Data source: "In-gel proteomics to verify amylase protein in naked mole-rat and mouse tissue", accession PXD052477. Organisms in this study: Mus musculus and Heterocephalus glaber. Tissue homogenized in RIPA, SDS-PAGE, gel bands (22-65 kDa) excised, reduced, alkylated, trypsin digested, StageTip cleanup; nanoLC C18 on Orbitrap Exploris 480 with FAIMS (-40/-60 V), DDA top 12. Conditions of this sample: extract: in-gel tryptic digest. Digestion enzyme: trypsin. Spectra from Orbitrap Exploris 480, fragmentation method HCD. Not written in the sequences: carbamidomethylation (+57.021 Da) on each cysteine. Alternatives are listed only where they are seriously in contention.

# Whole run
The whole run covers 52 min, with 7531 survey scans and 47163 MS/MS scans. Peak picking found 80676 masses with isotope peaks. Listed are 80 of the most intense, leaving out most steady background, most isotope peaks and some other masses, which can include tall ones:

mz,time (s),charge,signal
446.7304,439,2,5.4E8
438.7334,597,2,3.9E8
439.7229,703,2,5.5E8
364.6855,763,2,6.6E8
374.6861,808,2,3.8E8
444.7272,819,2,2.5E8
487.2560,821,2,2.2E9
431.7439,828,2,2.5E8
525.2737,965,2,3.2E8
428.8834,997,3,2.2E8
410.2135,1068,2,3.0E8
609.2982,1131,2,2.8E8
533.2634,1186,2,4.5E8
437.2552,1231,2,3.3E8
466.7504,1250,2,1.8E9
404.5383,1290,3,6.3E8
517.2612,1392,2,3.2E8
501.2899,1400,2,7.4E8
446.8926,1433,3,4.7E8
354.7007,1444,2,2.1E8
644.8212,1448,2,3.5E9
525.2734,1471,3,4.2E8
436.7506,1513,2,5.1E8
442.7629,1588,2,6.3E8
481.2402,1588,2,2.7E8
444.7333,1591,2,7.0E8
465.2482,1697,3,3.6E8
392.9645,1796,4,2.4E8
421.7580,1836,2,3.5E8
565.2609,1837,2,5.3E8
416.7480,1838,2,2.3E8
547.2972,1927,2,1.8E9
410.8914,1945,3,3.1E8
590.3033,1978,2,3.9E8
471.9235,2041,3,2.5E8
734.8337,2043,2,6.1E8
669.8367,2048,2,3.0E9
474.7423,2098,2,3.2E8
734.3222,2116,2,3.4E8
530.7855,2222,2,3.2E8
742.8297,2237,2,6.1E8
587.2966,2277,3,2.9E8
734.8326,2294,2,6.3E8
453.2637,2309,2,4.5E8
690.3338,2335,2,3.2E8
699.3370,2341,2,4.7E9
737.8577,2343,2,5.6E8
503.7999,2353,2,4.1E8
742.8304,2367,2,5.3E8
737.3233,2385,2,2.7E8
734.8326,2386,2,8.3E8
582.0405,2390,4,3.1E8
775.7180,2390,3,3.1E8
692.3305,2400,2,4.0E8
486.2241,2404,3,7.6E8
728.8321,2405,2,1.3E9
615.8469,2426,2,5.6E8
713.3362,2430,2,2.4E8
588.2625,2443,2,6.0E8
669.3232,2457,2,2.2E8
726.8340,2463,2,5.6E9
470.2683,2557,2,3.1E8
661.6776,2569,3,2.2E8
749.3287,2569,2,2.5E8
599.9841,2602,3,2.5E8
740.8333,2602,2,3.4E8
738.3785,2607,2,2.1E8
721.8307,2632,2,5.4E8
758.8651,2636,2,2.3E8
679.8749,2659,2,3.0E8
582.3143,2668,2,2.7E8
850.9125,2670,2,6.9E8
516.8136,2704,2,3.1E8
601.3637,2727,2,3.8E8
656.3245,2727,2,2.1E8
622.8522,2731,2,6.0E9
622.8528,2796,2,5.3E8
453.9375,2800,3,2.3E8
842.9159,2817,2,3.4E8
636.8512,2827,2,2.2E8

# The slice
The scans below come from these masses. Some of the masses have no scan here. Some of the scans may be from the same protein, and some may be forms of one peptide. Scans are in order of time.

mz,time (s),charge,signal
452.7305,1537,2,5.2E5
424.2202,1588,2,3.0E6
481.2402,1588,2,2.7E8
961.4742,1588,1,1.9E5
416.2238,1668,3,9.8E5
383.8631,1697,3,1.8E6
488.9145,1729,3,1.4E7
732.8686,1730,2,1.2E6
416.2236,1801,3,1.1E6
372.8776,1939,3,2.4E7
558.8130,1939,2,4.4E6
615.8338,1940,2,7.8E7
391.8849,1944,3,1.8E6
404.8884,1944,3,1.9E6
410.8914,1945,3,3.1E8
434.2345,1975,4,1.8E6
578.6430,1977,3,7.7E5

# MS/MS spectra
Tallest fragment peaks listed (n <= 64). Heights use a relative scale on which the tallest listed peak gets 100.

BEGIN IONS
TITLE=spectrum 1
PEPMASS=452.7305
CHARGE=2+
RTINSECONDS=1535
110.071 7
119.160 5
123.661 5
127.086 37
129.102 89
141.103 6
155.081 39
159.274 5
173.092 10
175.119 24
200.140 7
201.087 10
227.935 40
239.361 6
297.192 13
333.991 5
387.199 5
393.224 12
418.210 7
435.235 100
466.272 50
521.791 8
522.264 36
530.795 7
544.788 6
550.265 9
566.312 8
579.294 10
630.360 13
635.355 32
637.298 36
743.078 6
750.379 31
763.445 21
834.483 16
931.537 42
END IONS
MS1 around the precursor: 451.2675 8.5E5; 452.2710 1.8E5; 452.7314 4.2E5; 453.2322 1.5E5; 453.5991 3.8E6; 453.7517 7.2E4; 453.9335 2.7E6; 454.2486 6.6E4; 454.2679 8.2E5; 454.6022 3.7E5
Assigned peaks: 175.119 [y1 +R], 435.235 [y3 +PY], 550.265 [y4 +D], 637.298 [y5 +S], 750.379 [y6 +L], 155.081 [b2 +GP], 418.210 [y3-NH3], 127.086 [a2]
Candidate sequences:
1. GPLSDPYR (prob. 0.99)
From: Carbonic anhydrase (CA3, A0A0P6IYI5, Heterocephalus glaber)

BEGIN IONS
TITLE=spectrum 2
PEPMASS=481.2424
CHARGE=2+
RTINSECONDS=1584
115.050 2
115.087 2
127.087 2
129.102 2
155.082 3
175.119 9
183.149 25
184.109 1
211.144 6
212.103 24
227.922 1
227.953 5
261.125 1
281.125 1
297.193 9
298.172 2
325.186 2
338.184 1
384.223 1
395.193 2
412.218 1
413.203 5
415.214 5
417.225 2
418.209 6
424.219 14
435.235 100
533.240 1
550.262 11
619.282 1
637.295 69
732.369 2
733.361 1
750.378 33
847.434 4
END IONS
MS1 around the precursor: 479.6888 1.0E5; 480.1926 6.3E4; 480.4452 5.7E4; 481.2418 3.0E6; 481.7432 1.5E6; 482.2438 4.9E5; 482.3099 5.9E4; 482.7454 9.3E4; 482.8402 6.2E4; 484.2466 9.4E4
Against scan 1, this peptide measures about 57.02 Da heavier. Shared peaks include that scan's y1, y3, y4, y5 and y6. Moved by the same mass: scan 1's b2 to 212.103 (b3 here).
Assigned peaks: 175.119 [y1 +R], 338.184 [y2 +Y], 435.235 [y3 +P], 550.262 [y4 +D], 637.295 [y5 +S], 750.378 [y6 +L], 847.434 [y7 +P], 424.219 [y7^2+], 115.050 [b2 +GG], 212.103 [b3 +P], 325.186 [b4 +L], 412.218 [b5 +S], 417.225 [y3-H2O], 418.209 [y3-NH3], 533.240 [y4-NH3], 619.282 [y5-H2O], 732.369 [y6-H2O], 415.214 [y7-H2O^2+], 184.109 [a3], 297.193 [a4], 384.223 [a5], 127.087 [internal GP-CO], 155.082 [internal GP], 183.149 [internal PL-CO], 211.144 [internal PL], 261.125 [internal PY], 413.203 [internal PLSD]
Candidate sequences:
1. GGPLSDPYR (prob. 0.99)
From: Carbonic anhydrase (CA3, A0A0P6IYI5, Heterocephalus glaber)

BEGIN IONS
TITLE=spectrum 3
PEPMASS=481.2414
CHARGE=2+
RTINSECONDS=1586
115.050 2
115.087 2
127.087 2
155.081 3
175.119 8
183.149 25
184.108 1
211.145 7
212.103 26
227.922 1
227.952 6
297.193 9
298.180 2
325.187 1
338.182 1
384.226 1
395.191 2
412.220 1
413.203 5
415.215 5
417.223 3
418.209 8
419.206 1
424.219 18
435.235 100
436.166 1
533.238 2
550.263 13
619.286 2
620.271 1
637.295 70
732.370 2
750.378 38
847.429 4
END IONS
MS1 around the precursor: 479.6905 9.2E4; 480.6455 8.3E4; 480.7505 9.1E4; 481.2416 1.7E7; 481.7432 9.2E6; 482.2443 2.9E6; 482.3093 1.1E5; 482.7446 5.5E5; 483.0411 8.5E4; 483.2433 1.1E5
The same precursor as scan 2 and at about the same time. The peaks in common include scan 2's y1, y2, y3, y4, y5, y6, y7 and y7^2+.
Assigned peaks: 175.119 [y1 +R], 338.182 [y2 +Y], 435.235 [y3 +P], 550.263 [y4 +D], 637.295 [y5 +S], 750.378 [y6 +L], 847.429 [y7 +P], 424.219 [y7^2+], 115.050 [b2 +GG], 212.103 [b3 +P], 325.187 [b4 +L], 412.220 [b5 +S], 417.223 [y3-H2O], 418.209 [y3-NH3], 533.238 [y4-NH3], 619.286 [y5-H2O], 620.271 [y5-NH3], 732.370 [y6-H2O], 415.215 [y7-H2O^2+], 184.108 [a3], 297.193 [a4], 384.226 [a5], 127.087 [internal GP-CO], 155.081 [internal GP], 183.149 [internal PL-CO], 211.145 [internal PL], 413.203 [internal PLSD]
Candidate sequences:
1. GGPLSDPYR (prob. 0.99)
From: Carbonic anhydrase (CA3, A0A0P6IYI5, Heterocephalus glaber)

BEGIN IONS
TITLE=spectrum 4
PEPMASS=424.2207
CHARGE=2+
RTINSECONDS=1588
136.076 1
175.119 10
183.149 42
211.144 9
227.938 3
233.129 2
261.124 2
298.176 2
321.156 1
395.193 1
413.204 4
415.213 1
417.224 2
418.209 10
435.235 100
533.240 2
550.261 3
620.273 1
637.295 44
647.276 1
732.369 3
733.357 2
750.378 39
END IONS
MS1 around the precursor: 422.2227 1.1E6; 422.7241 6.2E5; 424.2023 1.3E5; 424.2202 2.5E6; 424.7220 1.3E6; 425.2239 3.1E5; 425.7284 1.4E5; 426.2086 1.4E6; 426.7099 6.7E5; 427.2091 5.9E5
Relative to scan 1, this peptide measures about 57.02 Da lighter. Shared peaks include that scan's y1, y3, y4, y5 and y6.
Assigned peaks: 175.119 [y1 +R], 435.235 [y3 +PY], 550.261 [y4 +D], 637.295 [y5 +S], 750.378 [y6 +L], 211.144 [b2 +PL], 298.176 [b3 +S], 413.204 [b4 +D], 321.156 [y2-NH3], 417.224 [y3-H2O], 418.209 [y3-NH3], 533.240 [y4-NH3], 620.273 [y5-NH3], 732.369 [y6-H2O], 733.357 [y6-NH3], 395.193 [b4-H2O], 183.149 [a2], 415.213 [p-H2O^2+], 233.129 [internal PY-CO], 261.124 [internal PY], 136.076 [immonium Y]
Candidate sequences:
1. PLSDPYR (prob. 0.99)
From: Carbonic anhydrase (CA3, A0A0P6IYI5, Heterocephalus glaber)

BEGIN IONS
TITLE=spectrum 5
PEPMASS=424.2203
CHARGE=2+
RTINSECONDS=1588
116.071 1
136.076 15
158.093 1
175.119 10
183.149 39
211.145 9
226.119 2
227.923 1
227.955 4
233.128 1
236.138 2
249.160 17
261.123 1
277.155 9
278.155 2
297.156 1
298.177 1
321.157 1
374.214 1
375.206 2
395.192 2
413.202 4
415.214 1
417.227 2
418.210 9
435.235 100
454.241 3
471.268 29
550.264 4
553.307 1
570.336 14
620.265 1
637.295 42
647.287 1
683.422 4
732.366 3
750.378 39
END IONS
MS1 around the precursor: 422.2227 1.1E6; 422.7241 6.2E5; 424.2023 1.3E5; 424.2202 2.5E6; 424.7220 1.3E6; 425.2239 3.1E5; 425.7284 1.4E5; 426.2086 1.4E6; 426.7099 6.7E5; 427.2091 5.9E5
The same precursor as scan 4 and at about the same time. The peaks in common include scan 4's b2, b3, b4, y1, y3, y4, y5 and y6.
Assigned peaks: 175.119 [y1 +R], 435.235 [y3 +PY], 550.264 [y4 +D], 637.295 [y5 +S], 750.378 [y6 +L], 211.145 [b2 +PL], 298.177 [b3 +S], 413.202 [b4 +D], 158.093 [y1-NH3], 321.157 [y2-NH3], 417.227 [y3-H2O], 418.210 [y3-NH3], 620.265 [y5-NH3], 732.366 [y6-H2O], 395.192 [b4-H2O], 183.149 [a2], 415.214 [p-H2O^2+], 233.128 [internal PY-CO], 261.123 [internal PY], 136.076 [immonium Y]
Candidate sequences:
1. PLSDPYR (prob. 0.99)
From: Carbonic anhydrase (CA3, A0A0P6IYI5, Heterocephalus glaber)

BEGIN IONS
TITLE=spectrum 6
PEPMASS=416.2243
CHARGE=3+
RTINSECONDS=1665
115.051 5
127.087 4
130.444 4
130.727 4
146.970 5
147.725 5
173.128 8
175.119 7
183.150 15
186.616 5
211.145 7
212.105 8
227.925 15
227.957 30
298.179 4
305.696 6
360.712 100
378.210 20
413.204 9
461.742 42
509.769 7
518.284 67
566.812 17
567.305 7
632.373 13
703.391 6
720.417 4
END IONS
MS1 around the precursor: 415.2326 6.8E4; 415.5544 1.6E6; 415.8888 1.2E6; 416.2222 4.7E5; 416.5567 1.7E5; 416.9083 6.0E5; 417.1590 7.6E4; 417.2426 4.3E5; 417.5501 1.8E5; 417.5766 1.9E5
Relative to scan 2, this peptide measures about 285.18 Da heavier. Shared peaks include scan 2's b2, b3 and y1. Shifted by that mass, divided by the ion's charge: scan 2's y3 to 720.417 (y5 here), y7^2+ to 566.812 (y9^2+ here).
Assigned peaks: 175.119 [y1 +R], 720.417 [y5], 360.712 [y5^2+], 461.742 [y7^2+ +SD], 518.284 [y8^2+ +L], 566.812 [y9^2+ +P], 378.210 [y9^3+], 115.051 [b2 +GG], 212.105 [b3 +P], 703.391 [y5-NH3], 509.769 [y8-NH3^2+], 183.150 [internal PL-CO], 211.145 [internal PL], 298.179 [internal PLS], 413.204 [internal PLSD]
Candidate sequences:
1. GGPLSDP[Oxidation]YRLR (prob. 0.70)
From: Carbonic anhydrase (CA3, A0A0P6IYI5, Heterocephalus glaber), if the peptide is right

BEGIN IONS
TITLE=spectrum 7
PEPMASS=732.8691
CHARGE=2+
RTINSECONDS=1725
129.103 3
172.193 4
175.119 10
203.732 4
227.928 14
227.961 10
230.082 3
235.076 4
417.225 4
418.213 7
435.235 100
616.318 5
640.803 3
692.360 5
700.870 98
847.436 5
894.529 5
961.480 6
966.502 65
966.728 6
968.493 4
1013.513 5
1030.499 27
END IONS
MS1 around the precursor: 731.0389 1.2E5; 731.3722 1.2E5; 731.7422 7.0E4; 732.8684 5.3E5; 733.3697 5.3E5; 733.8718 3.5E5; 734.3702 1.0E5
Relative to scan 2, the neutral mass is about 503.25 Da heavier. Shared peaks include that scan's y1, y3 and y7.
Assigned peaks: 175.119 [y1 +R], 435.235 [y3 +PY], 847.436 [y7], 961.480 [y9 +GG], 235.076 [b2 +SM[Oxidation]], 1030.499 [b10], 417.225 [y3-H2O], 418.213 [y3-NH3], 966.502 [b10-CH4SO], 700.870 [p-CH4SO^2+]
Candidate sequences:
1. SM[Oxidation]LRGGPLSDPYR (prob. 0.90)
From: Carbonic anhydrase (CA3, A0A0P6IYI5, Heterocephalus glaber)

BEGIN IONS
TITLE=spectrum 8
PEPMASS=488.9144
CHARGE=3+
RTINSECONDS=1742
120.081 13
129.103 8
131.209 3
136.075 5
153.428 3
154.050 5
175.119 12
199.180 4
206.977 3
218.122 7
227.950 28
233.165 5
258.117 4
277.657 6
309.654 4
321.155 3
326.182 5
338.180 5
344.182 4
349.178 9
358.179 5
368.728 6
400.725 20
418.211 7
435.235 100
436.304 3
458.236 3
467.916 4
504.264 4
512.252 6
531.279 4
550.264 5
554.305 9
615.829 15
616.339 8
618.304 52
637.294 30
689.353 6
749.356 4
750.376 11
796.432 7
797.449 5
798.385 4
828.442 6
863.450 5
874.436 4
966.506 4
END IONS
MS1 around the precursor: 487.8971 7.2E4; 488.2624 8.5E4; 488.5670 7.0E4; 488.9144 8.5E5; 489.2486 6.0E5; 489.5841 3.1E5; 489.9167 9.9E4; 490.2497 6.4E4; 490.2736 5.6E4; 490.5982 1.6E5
Relative to scan 2, the neutral mass is about 503.25 Da heavier. Shared peaks include that scan's y1, y2, y3, y4, y5 and y6. Moved by the same mass: that scan's b2 to 618.304 (b6 here), b4 to 828.442 (b8 here).
Assigned peaks: 175.119 [y1 +R], 338.180 [y2 +Y], 435.235 [y3 +P], 218.122 [y3^2+], 550.264 [y4 +D], 637.294 [y5 +S], 750.376 [y6 +L], 615.829 [y11^2+], 689.353 [y12^2+ +M[Oxidation]], 504.264 [b4], 618.304 [b6 +GG], 309.654 [b6^2+], 358.179 [b7^2+ +P], 828.442 [b8 +L], 458.236 [b9^2+ +S], 321.155 [y2-NH3], 418.211 [y3-NH3], 554.305 [b6-CH4SO], 349.178 [b7-H2O^2+], 966.506 [b10-CH4SO], 136.075 [immonium Y]
Candidate sequences:
1. SM[Oxidation]LRGGPLSDPYR (prob. 0.99)
From: Carbonic anhydrase (CA3, A0A0P6IYI5, Heterocephalus glaber)

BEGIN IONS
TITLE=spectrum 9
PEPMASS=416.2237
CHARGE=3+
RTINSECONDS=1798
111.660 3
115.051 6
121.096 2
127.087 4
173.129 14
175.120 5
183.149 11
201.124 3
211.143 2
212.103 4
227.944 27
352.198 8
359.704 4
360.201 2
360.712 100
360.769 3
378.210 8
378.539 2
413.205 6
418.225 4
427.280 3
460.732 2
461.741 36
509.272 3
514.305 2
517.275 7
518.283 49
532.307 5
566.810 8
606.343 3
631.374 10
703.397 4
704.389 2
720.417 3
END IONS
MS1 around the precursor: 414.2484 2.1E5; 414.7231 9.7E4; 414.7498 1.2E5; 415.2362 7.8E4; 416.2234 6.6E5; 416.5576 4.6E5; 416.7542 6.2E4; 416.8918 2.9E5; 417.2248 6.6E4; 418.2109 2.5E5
Relative to scan 2, this peptide measures about 285.18 Da heavier. Shared peaks include scan 2's b2, b3 and y1. Shifted by that mass, divided by the ion's charge: scan 2's y3 to 720.417 (y5 here), y7^2+ to 566.810 (y9^2+ here).
Assigned peaks: 175.120 [y1 +R], 720.417 [y5], 360.712 [y5^2+], 418.225 [y6^2+ +D], 461.741 [y7^2+ +S], 518.283 [y8^2+ +L], 566.810 [y9^2+ +P], 378.210 [y9^3+], 115.051 [b2 +GG], 212.103 [b3 +P], 427.280 [y3-NH3], 703.397 [y5-NH3], 352.198 [y5-NH3^2+], 173.129 [internal LS-CO], 183.149 [internal PL-CO], 201.124 [internal LS], 211.143 [internal PL], 413.205 [internal PLSD]
Candidate sequences:
1. GGPLSDP[Oxidation]YRLR (prob. 0.70)
From: Carbonic anhydrase (CA3, A0A0P6IYI5, Heterocephalus glaber), if the peptide is right

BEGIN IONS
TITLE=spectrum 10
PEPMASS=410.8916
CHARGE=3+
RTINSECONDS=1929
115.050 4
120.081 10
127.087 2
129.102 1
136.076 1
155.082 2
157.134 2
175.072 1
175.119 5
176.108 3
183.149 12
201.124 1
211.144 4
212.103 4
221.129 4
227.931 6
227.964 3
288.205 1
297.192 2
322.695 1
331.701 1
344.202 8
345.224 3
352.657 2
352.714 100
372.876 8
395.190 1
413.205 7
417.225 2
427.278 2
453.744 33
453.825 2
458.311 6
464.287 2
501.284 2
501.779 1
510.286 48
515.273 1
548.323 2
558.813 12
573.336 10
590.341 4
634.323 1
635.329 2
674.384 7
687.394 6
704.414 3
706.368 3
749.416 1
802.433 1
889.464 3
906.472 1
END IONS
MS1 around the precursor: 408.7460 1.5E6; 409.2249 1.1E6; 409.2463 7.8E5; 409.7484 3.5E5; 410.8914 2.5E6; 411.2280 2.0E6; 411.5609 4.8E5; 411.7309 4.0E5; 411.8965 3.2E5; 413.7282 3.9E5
Relative to scan 2, this peptide measures about 269.18 Da heavier. The peaks in common include that scan's b2, b3 and y1. Moved by the same mass, divided by the ion's charge: scan 2's y3 to 704.414 (y5 here), y5 to 906.472 (y7 here), y7^2+ to 558.813 (y9^2+ here).
Assigned peaks: 175.119 [y1 +R], 288.205 [y2 +L], 704.414 [y5 +PYR], 352.714 [y5^2+], 906.472 [y7 +SD], 453.744 [y7^2+], 510.286 [y8^2+ +L], 558.813 [y9^2+ +P], 372.876 [y9^3+], 115.050 [b2 +GG], 212.103 [b3 +P], 427.278 [y3-NH3], 590.341 [y4-NH3], 687.394 [y5-NH3], 344.202 [y5-NH3^2+], 501.284 [y8-H2O^2+], 127.087 [internal GP-CO], 155.082 [internal GP], 183.149 [internal PL-CO], 201.124 [internal LS], 211.144 [internal PL], 413.205 [internal PLSD], 417.225 [internal PYR], 136.076 [immonium Y]
Candidate sequences:
1. GGPLSDPYRLR (prob. 0.99)
From: Carbonic anhydrase (CA3, A0A0P6IYI5, Heterocephalus glaber)

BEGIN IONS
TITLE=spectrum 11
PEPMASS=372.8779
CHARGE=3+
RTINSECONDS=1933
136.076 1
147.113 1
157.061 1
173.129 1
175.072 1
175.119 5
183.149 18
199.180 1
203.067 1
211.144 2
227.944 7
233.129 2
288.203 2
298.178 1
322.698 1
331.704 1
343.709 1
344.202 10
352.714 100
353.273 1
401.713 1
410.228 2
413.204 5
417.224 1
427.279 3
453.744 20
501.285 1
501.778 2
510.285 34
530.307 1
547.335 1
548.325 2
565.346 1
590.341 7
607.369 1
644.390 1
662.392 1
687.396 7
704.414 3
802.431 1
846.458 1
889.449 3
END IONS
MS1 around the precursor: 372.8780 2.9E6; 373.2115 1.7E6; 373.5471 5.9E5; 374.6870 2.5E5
Relative to scan 10, the neutral mass is about 114.04 Da lighter. The peaks in common include scan 10's y1, y2, y5^2+, y7^2+ and y8^2+.
Assigned peaks: 175.119 [y1 +R], 288.203 [y2 +L], 607.369 [y4 +YR], 352.714 [y5^2+ +P], 410.228 [y6^2+ +D], 453.744 [y7^2+ +S], 510.285 [y8^2+ +L], 211.144 [b2 +PL], 298.178 [b3 +S], 413.204 [b4 +D], 427.279 [y3-NH3], 590.341 [y4-NH3], 687.396 [y5-NH3], 344.202 [y5-NH3^2+], 401.713 [y6-NH3^2+], 889.449 [y7-NH3], 501.285 [y8-H2O^2+], 183.149 [a2], 175.072 [internal SD-CO], 203.067 [internal SD], 417.224 [internal PYR], 530.307 [internal PYRL], 136.076 [immonium Y]
Candidate sequences:
1. PLSDPYRLR (prob. 0.99)
From: Carbonic anhydrase (CA3, A0A0P6IYI5, Heterocephalus glaber)

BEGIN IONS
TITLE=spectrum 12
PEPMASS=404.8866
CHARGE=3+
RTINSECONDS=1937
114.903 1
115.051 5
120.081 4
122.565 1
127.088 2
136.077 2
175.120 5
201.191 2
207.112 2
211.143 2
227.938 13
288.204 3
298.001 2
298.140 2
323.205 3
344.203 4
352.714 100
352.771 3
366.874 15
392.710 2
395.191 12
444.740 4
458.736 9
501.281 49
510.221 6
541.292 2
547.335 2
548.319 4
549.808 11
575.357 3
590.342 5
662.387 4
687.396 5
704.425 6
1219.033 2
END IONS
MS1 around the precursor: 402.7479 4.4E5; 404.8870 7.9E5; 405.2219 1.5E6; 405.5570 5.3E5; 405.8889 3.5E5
Assigned peaks: 175.120 [y1 +R], 288.204 [y2 +L], 704.425 [y5 +PYR], 352.714 [y5^2+], 444.740 [y7^2+ +S[Dehydrated]D], 501.281 [y8^2+ +L], 549.808 [y9^2+ +P], 366.874 [y9^3+], 115.051 [b2 +GG], 590.342 [y4-NH3], 687.396 [y5-NH3], 344.203 [y5-NH3^2+], 541.292 [y9-NH3^2+], 211.143 [internal PL], 298.140 [internal LS[Dehydrated]D], 395.191 [internal PLS[Dehydrated]D], 136.077 [immonium Y]
Candidate sequences:
1. GGPLS[Dehydrated]DPYRLR (prob. 0.50)
2. GGPLSD[Dehydrated]PYRLR (prob. 0.40)
The site of the modification is ambiguous.
From: Carbonic anhydrase (CA3, A0A0P6IYI5, Heterocephalus glaber)

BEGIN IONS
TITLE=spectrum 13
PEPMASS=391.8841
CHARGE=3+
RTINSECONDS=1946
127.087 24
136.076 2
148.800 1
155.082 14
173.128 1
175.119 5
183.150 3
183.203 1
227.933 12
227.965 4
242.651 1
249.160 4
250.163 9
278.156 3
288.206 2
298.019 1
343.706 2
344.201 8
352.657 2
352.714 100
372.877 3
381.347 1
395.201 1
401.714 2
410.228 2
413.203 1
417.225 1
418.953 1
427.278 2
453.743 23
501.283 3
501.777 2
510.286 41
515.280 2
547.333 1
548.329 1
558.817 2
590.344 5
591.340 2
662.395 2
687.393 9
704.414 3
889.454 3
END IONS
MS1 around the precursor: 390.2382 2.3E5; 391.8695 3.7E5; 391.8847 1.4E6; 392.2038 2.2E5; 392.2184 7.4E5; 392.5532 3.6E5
Against scan 11, this peptide measures about 57.02 Da heavier. Recurring here: that scan's y1, y2, y5^2+, y6^2+, y7^2+ and y8^2+.
Assigned peaks: 175.119 [y1 +R], 288.206 [y2 +L], 704.414 [y5 +PYR], 352.714 [y5^2+], 410.228 [y6^2+ +D], 453.743 [y7^2+ +S], 510.286 [y8^2+ +L], 558.817 [y9^2+ +P], 372.877 [y9^3+], 155.082 [b2 +GP], 427.278 [y3-NH3], 590.344 [y4-NH3], 687.393 [y5-NH3], 344.201 [y5-NH3^2+], 401.714 [y6-NH3^2+], 889.454 [y7-NH3], 501.283 [y8-H2O^2+], 501.777 [y8-NH3^2+], 127.087 [a2], 413.203 [internal PLSD], 417.225 [internal PYR], 136.076 [immonium Y]
Candidate sequences:
1. GPLSDPYRLR (prob. 0.99)
From: Carbonic anhydrase (CA3, A0A0P6IYI5, Heterocephalus glaber)

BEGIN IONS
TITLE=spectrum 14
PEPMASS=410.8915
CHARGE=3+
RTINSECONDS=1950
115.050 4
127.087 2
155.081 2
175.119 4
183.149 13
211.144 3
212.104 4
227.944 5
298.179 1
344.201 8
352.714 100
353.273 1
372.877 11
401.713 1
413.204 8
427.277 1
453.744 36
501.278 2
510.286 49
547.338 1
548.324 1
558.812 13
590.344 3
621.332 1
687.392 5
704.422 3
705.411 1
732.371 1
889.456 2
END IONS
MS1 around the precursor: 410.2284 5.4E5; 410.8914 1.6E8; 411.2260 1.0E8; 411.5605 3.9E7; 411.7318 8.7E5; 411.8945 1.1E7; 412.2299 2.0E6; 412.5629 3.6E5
Same precursor as scan 10 and at about the same time. Shared peaks include that scan's b3, y1, y5, y5^2+, y7^2+, y8^2+, y9^2+ and y9^3+.
Assigned peaks: 175.119 [y1 +R], 704.422 [y5], 352.714 [y5^2+], 453.744 [y7^2+ +SD], 510.286 [y8^2+ +L], 558.812 [y9^2+ +P], 372.877 [y9^3+], 115.050 [b2 +GG], 212.104 [b3 +P], 427.277 [y3-NH3], 590.344 [y4-NH3], 687.392 [y5-NH3], 344.201 [y5-NH3^2+], 401.713 [y6-NH3^2+], 889.456 [y7-NH3], 501.278 [y8-H2O^2+], 127.087 [internal GP-CO], 155.081 [internal GP], 183.149 [internal PL-CO], 211.144 [internal PL], 298.179 [internal PLS], 413.204 [internal PLSD]
Candidate sequences:
1. GGPLSDPYRLR (prob. 0.99)
From: Carbonic anhydrase (CA3, A0A0P6IYI5, Heterocephalus glaber)

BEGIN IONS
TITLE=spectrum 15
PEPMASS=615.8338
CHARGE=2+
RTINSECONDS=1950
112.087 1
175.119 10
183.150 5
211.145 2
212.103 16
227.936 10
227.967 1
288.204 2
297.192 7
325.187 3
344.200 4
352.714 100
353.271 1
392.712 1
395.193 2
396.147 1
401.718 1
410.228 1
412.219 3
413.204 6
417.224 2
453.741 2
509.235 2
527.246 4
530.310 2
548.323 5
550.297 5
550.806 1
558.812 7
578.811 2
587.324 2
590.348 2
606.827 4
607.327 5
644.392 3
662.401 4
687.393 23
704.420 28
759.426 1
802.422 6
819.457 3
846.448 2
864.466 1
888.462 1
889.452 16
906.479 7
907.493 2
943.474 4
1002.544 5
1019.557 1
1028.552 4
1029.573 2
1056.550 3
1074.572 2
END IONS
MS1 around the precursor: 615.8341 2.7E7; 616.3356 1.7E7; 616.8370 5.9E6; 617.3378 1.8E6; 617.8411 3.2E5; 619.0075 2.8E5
Same neutral mass as scan 10, in a different charge state and at about the same time. Shared peaks include scan 10's b3, y1, y2, y5, y5^2+, y7, y7^2+ and y9^2+.
Assigned peaks: 175.119 [y1 +R], 288.204 [y2 +L], 704.420 [y5 +PYR], 352.714 [y5^2+], 410.228 [y6^2+ +D], 906.479 [y7 +S], 453.741 [y7^2+], 1019.557 [y8 +L], 558.812 [y9^2+ +P], 587.324 [y10^2+ +G], 212.103 [b3 +GGP], 325.187 [b4 +L], 412.219 [b5 +S], 527.246 [b6 +D], 1056.550 [b10], 687.393 [y5-NH3], 344.200 [y5-NH3^2+], 802.422 [y6-NH3], 401.718 [y6-NH3^2+], 888.462 [y7-H2O], 889.452 [y7-NH3], 1002.544 [y8-NH3], 550.297 [y9-NH3^2+], 578.811 [y10-NH3^2+], 509.235 [b6-H2O], 297.192 [a4], 1028.552 [a10], 606.827 [p-H2O^2+], 607.327 [p-NH3^2+], 183.150 [internal PL-CO], 211.145 [internal PL], 413.204 [internal PLSD], 417.224 [internal PYR], 530.310 [internal PYRL], 112.087 [immonium R-NH3]
Candidate sequences:
1. GGPLSDPYRLR (prob. 0.99)
From: Carbonic anhydrase (CA3, A0A0P6IYI5, Heterocephalus glaber)

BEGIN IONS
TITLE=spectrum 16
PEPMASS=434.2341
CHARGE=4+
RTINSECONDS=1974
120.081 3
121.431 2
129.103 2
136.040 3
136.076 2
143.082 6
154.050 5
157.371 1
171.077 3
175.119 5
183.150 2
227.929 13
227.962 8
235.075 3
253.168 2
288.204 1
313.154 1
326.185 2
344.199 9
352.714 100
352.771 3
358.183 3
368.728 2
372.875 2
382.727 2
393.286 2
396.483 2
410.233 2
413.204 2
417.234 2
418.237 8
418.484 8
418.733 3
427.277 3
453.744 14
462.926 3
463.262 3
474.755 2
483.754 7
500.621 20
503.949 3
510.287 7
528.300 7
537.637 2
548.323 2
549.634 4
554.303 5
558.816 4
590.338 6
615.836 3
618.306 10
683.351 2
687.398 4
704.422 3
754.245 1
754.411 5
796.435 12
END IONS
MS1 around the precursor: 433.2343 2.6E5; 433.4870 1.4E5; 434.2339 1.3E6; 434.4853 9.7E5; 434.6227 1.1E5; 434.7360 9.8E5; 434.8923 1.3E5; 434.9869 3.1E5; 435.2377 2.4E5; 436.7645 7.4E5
Against scan 7, the neutral mass is about 269.18 Da heavier. Recurring here: that scan's b2 and y1. Shifted by that mass: that scan's y3 to 704.422 (y5 here).
Assigned peaks: 175.119 [y1 +R], 288.204 [y2 +L], 704.422 [y5 +PYR], 352.714 [y5^2+], 410.233 [y6^2+ +D], 453.744 [y7^2+ +S], 510.287 [y8^2+ +L], 558.816 [y9^2+ +P], 372.875 [y9^3+], 615.836 [y11^2+ +GG], 462.926 [y12^3+ +R], 500.621 [y13^3+ +L], 549.634 [y14^3+ +M[Oxidation]], 235.075 [b2 +SM[Oxidation]], 618.306 [b6], 358.183 [b7^2+ +P], 427.277 [y3-NH3], 590.338 [y4-NH3], 687.398 [y5-NH3], 344.199 [y5-NH3^2+], 171.077 [b2-CH4SO], 554.303 [b6-CH4SO], 418.237 [p-CH4SO^4+], 413.204 [internal PLSD], 136.076 [immonium Y], 418.484 [p-CH4SO^4+ M+1], 418.733 [p-CH4SO^4+ M+2], 463.262 [y12^3+ M+1]
Candidate sequences:
1. SM[Oxidation]LRGGPLSDPYRLR (prob. 0.99)
From: Carbonic anhydrase (CA3, A0A0P6IYI5, Heterocephalus glaber)

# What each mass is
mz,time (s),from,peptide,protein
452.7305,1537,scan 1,GPLSDPYR,CA3
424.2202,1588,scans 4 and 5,PLSDPYR,CA3
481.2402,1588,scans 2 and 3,GGPLSDPYR,CA3
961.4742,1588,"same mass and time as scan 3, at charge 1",GGPLSDPYR,CA3
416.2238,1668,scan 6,GGPLSDP[Oxidation]YRLR (uncertain),"CA3, if the peptide is right"
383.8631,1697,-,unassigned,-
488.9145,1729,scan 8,SM[Oxidation]LRGGPLSDPYR,CA3
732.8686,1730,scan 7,SM[Oxidation]LRGGPLSDPYR,CA3
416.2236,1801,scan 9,GGPLSDP[Oxidation]YRLR (uncertain),"CA3, if the peptide is right"
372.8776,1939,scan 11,PLSDPYRLR,CA3
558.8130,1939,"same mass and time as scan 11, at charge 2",PLSDPYRLR,CA3
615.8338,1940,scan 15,GGPLSDPYRLR,CA3
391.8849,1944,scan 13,GPLSDPYRLR,CA3
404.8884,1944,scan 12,GGPLS[Dehydrated]DPYRLR (site uncertain),CA3
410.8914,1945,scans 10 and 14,GGPLSDPYRLR,CA3
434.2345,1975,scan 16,SM[Oxidation]LRGGPLSDPYRLR,CA3
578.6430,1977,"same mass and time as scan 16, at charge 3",SM[Oxidation]LRGGPLSDPYRLR,CA3

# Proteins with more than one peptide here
- Scans 1, 2, 3, 4, 5, 7, 8, 10, 11, 12, 13, 14, 15 and 16: 8 peptides of Carbonic anhydrase (CA3, A0A0P6IYI5, Heterocephalus glaber). These scans cover residues 112-126 of its 295 residues. Scans 6 and 9 may belong here too.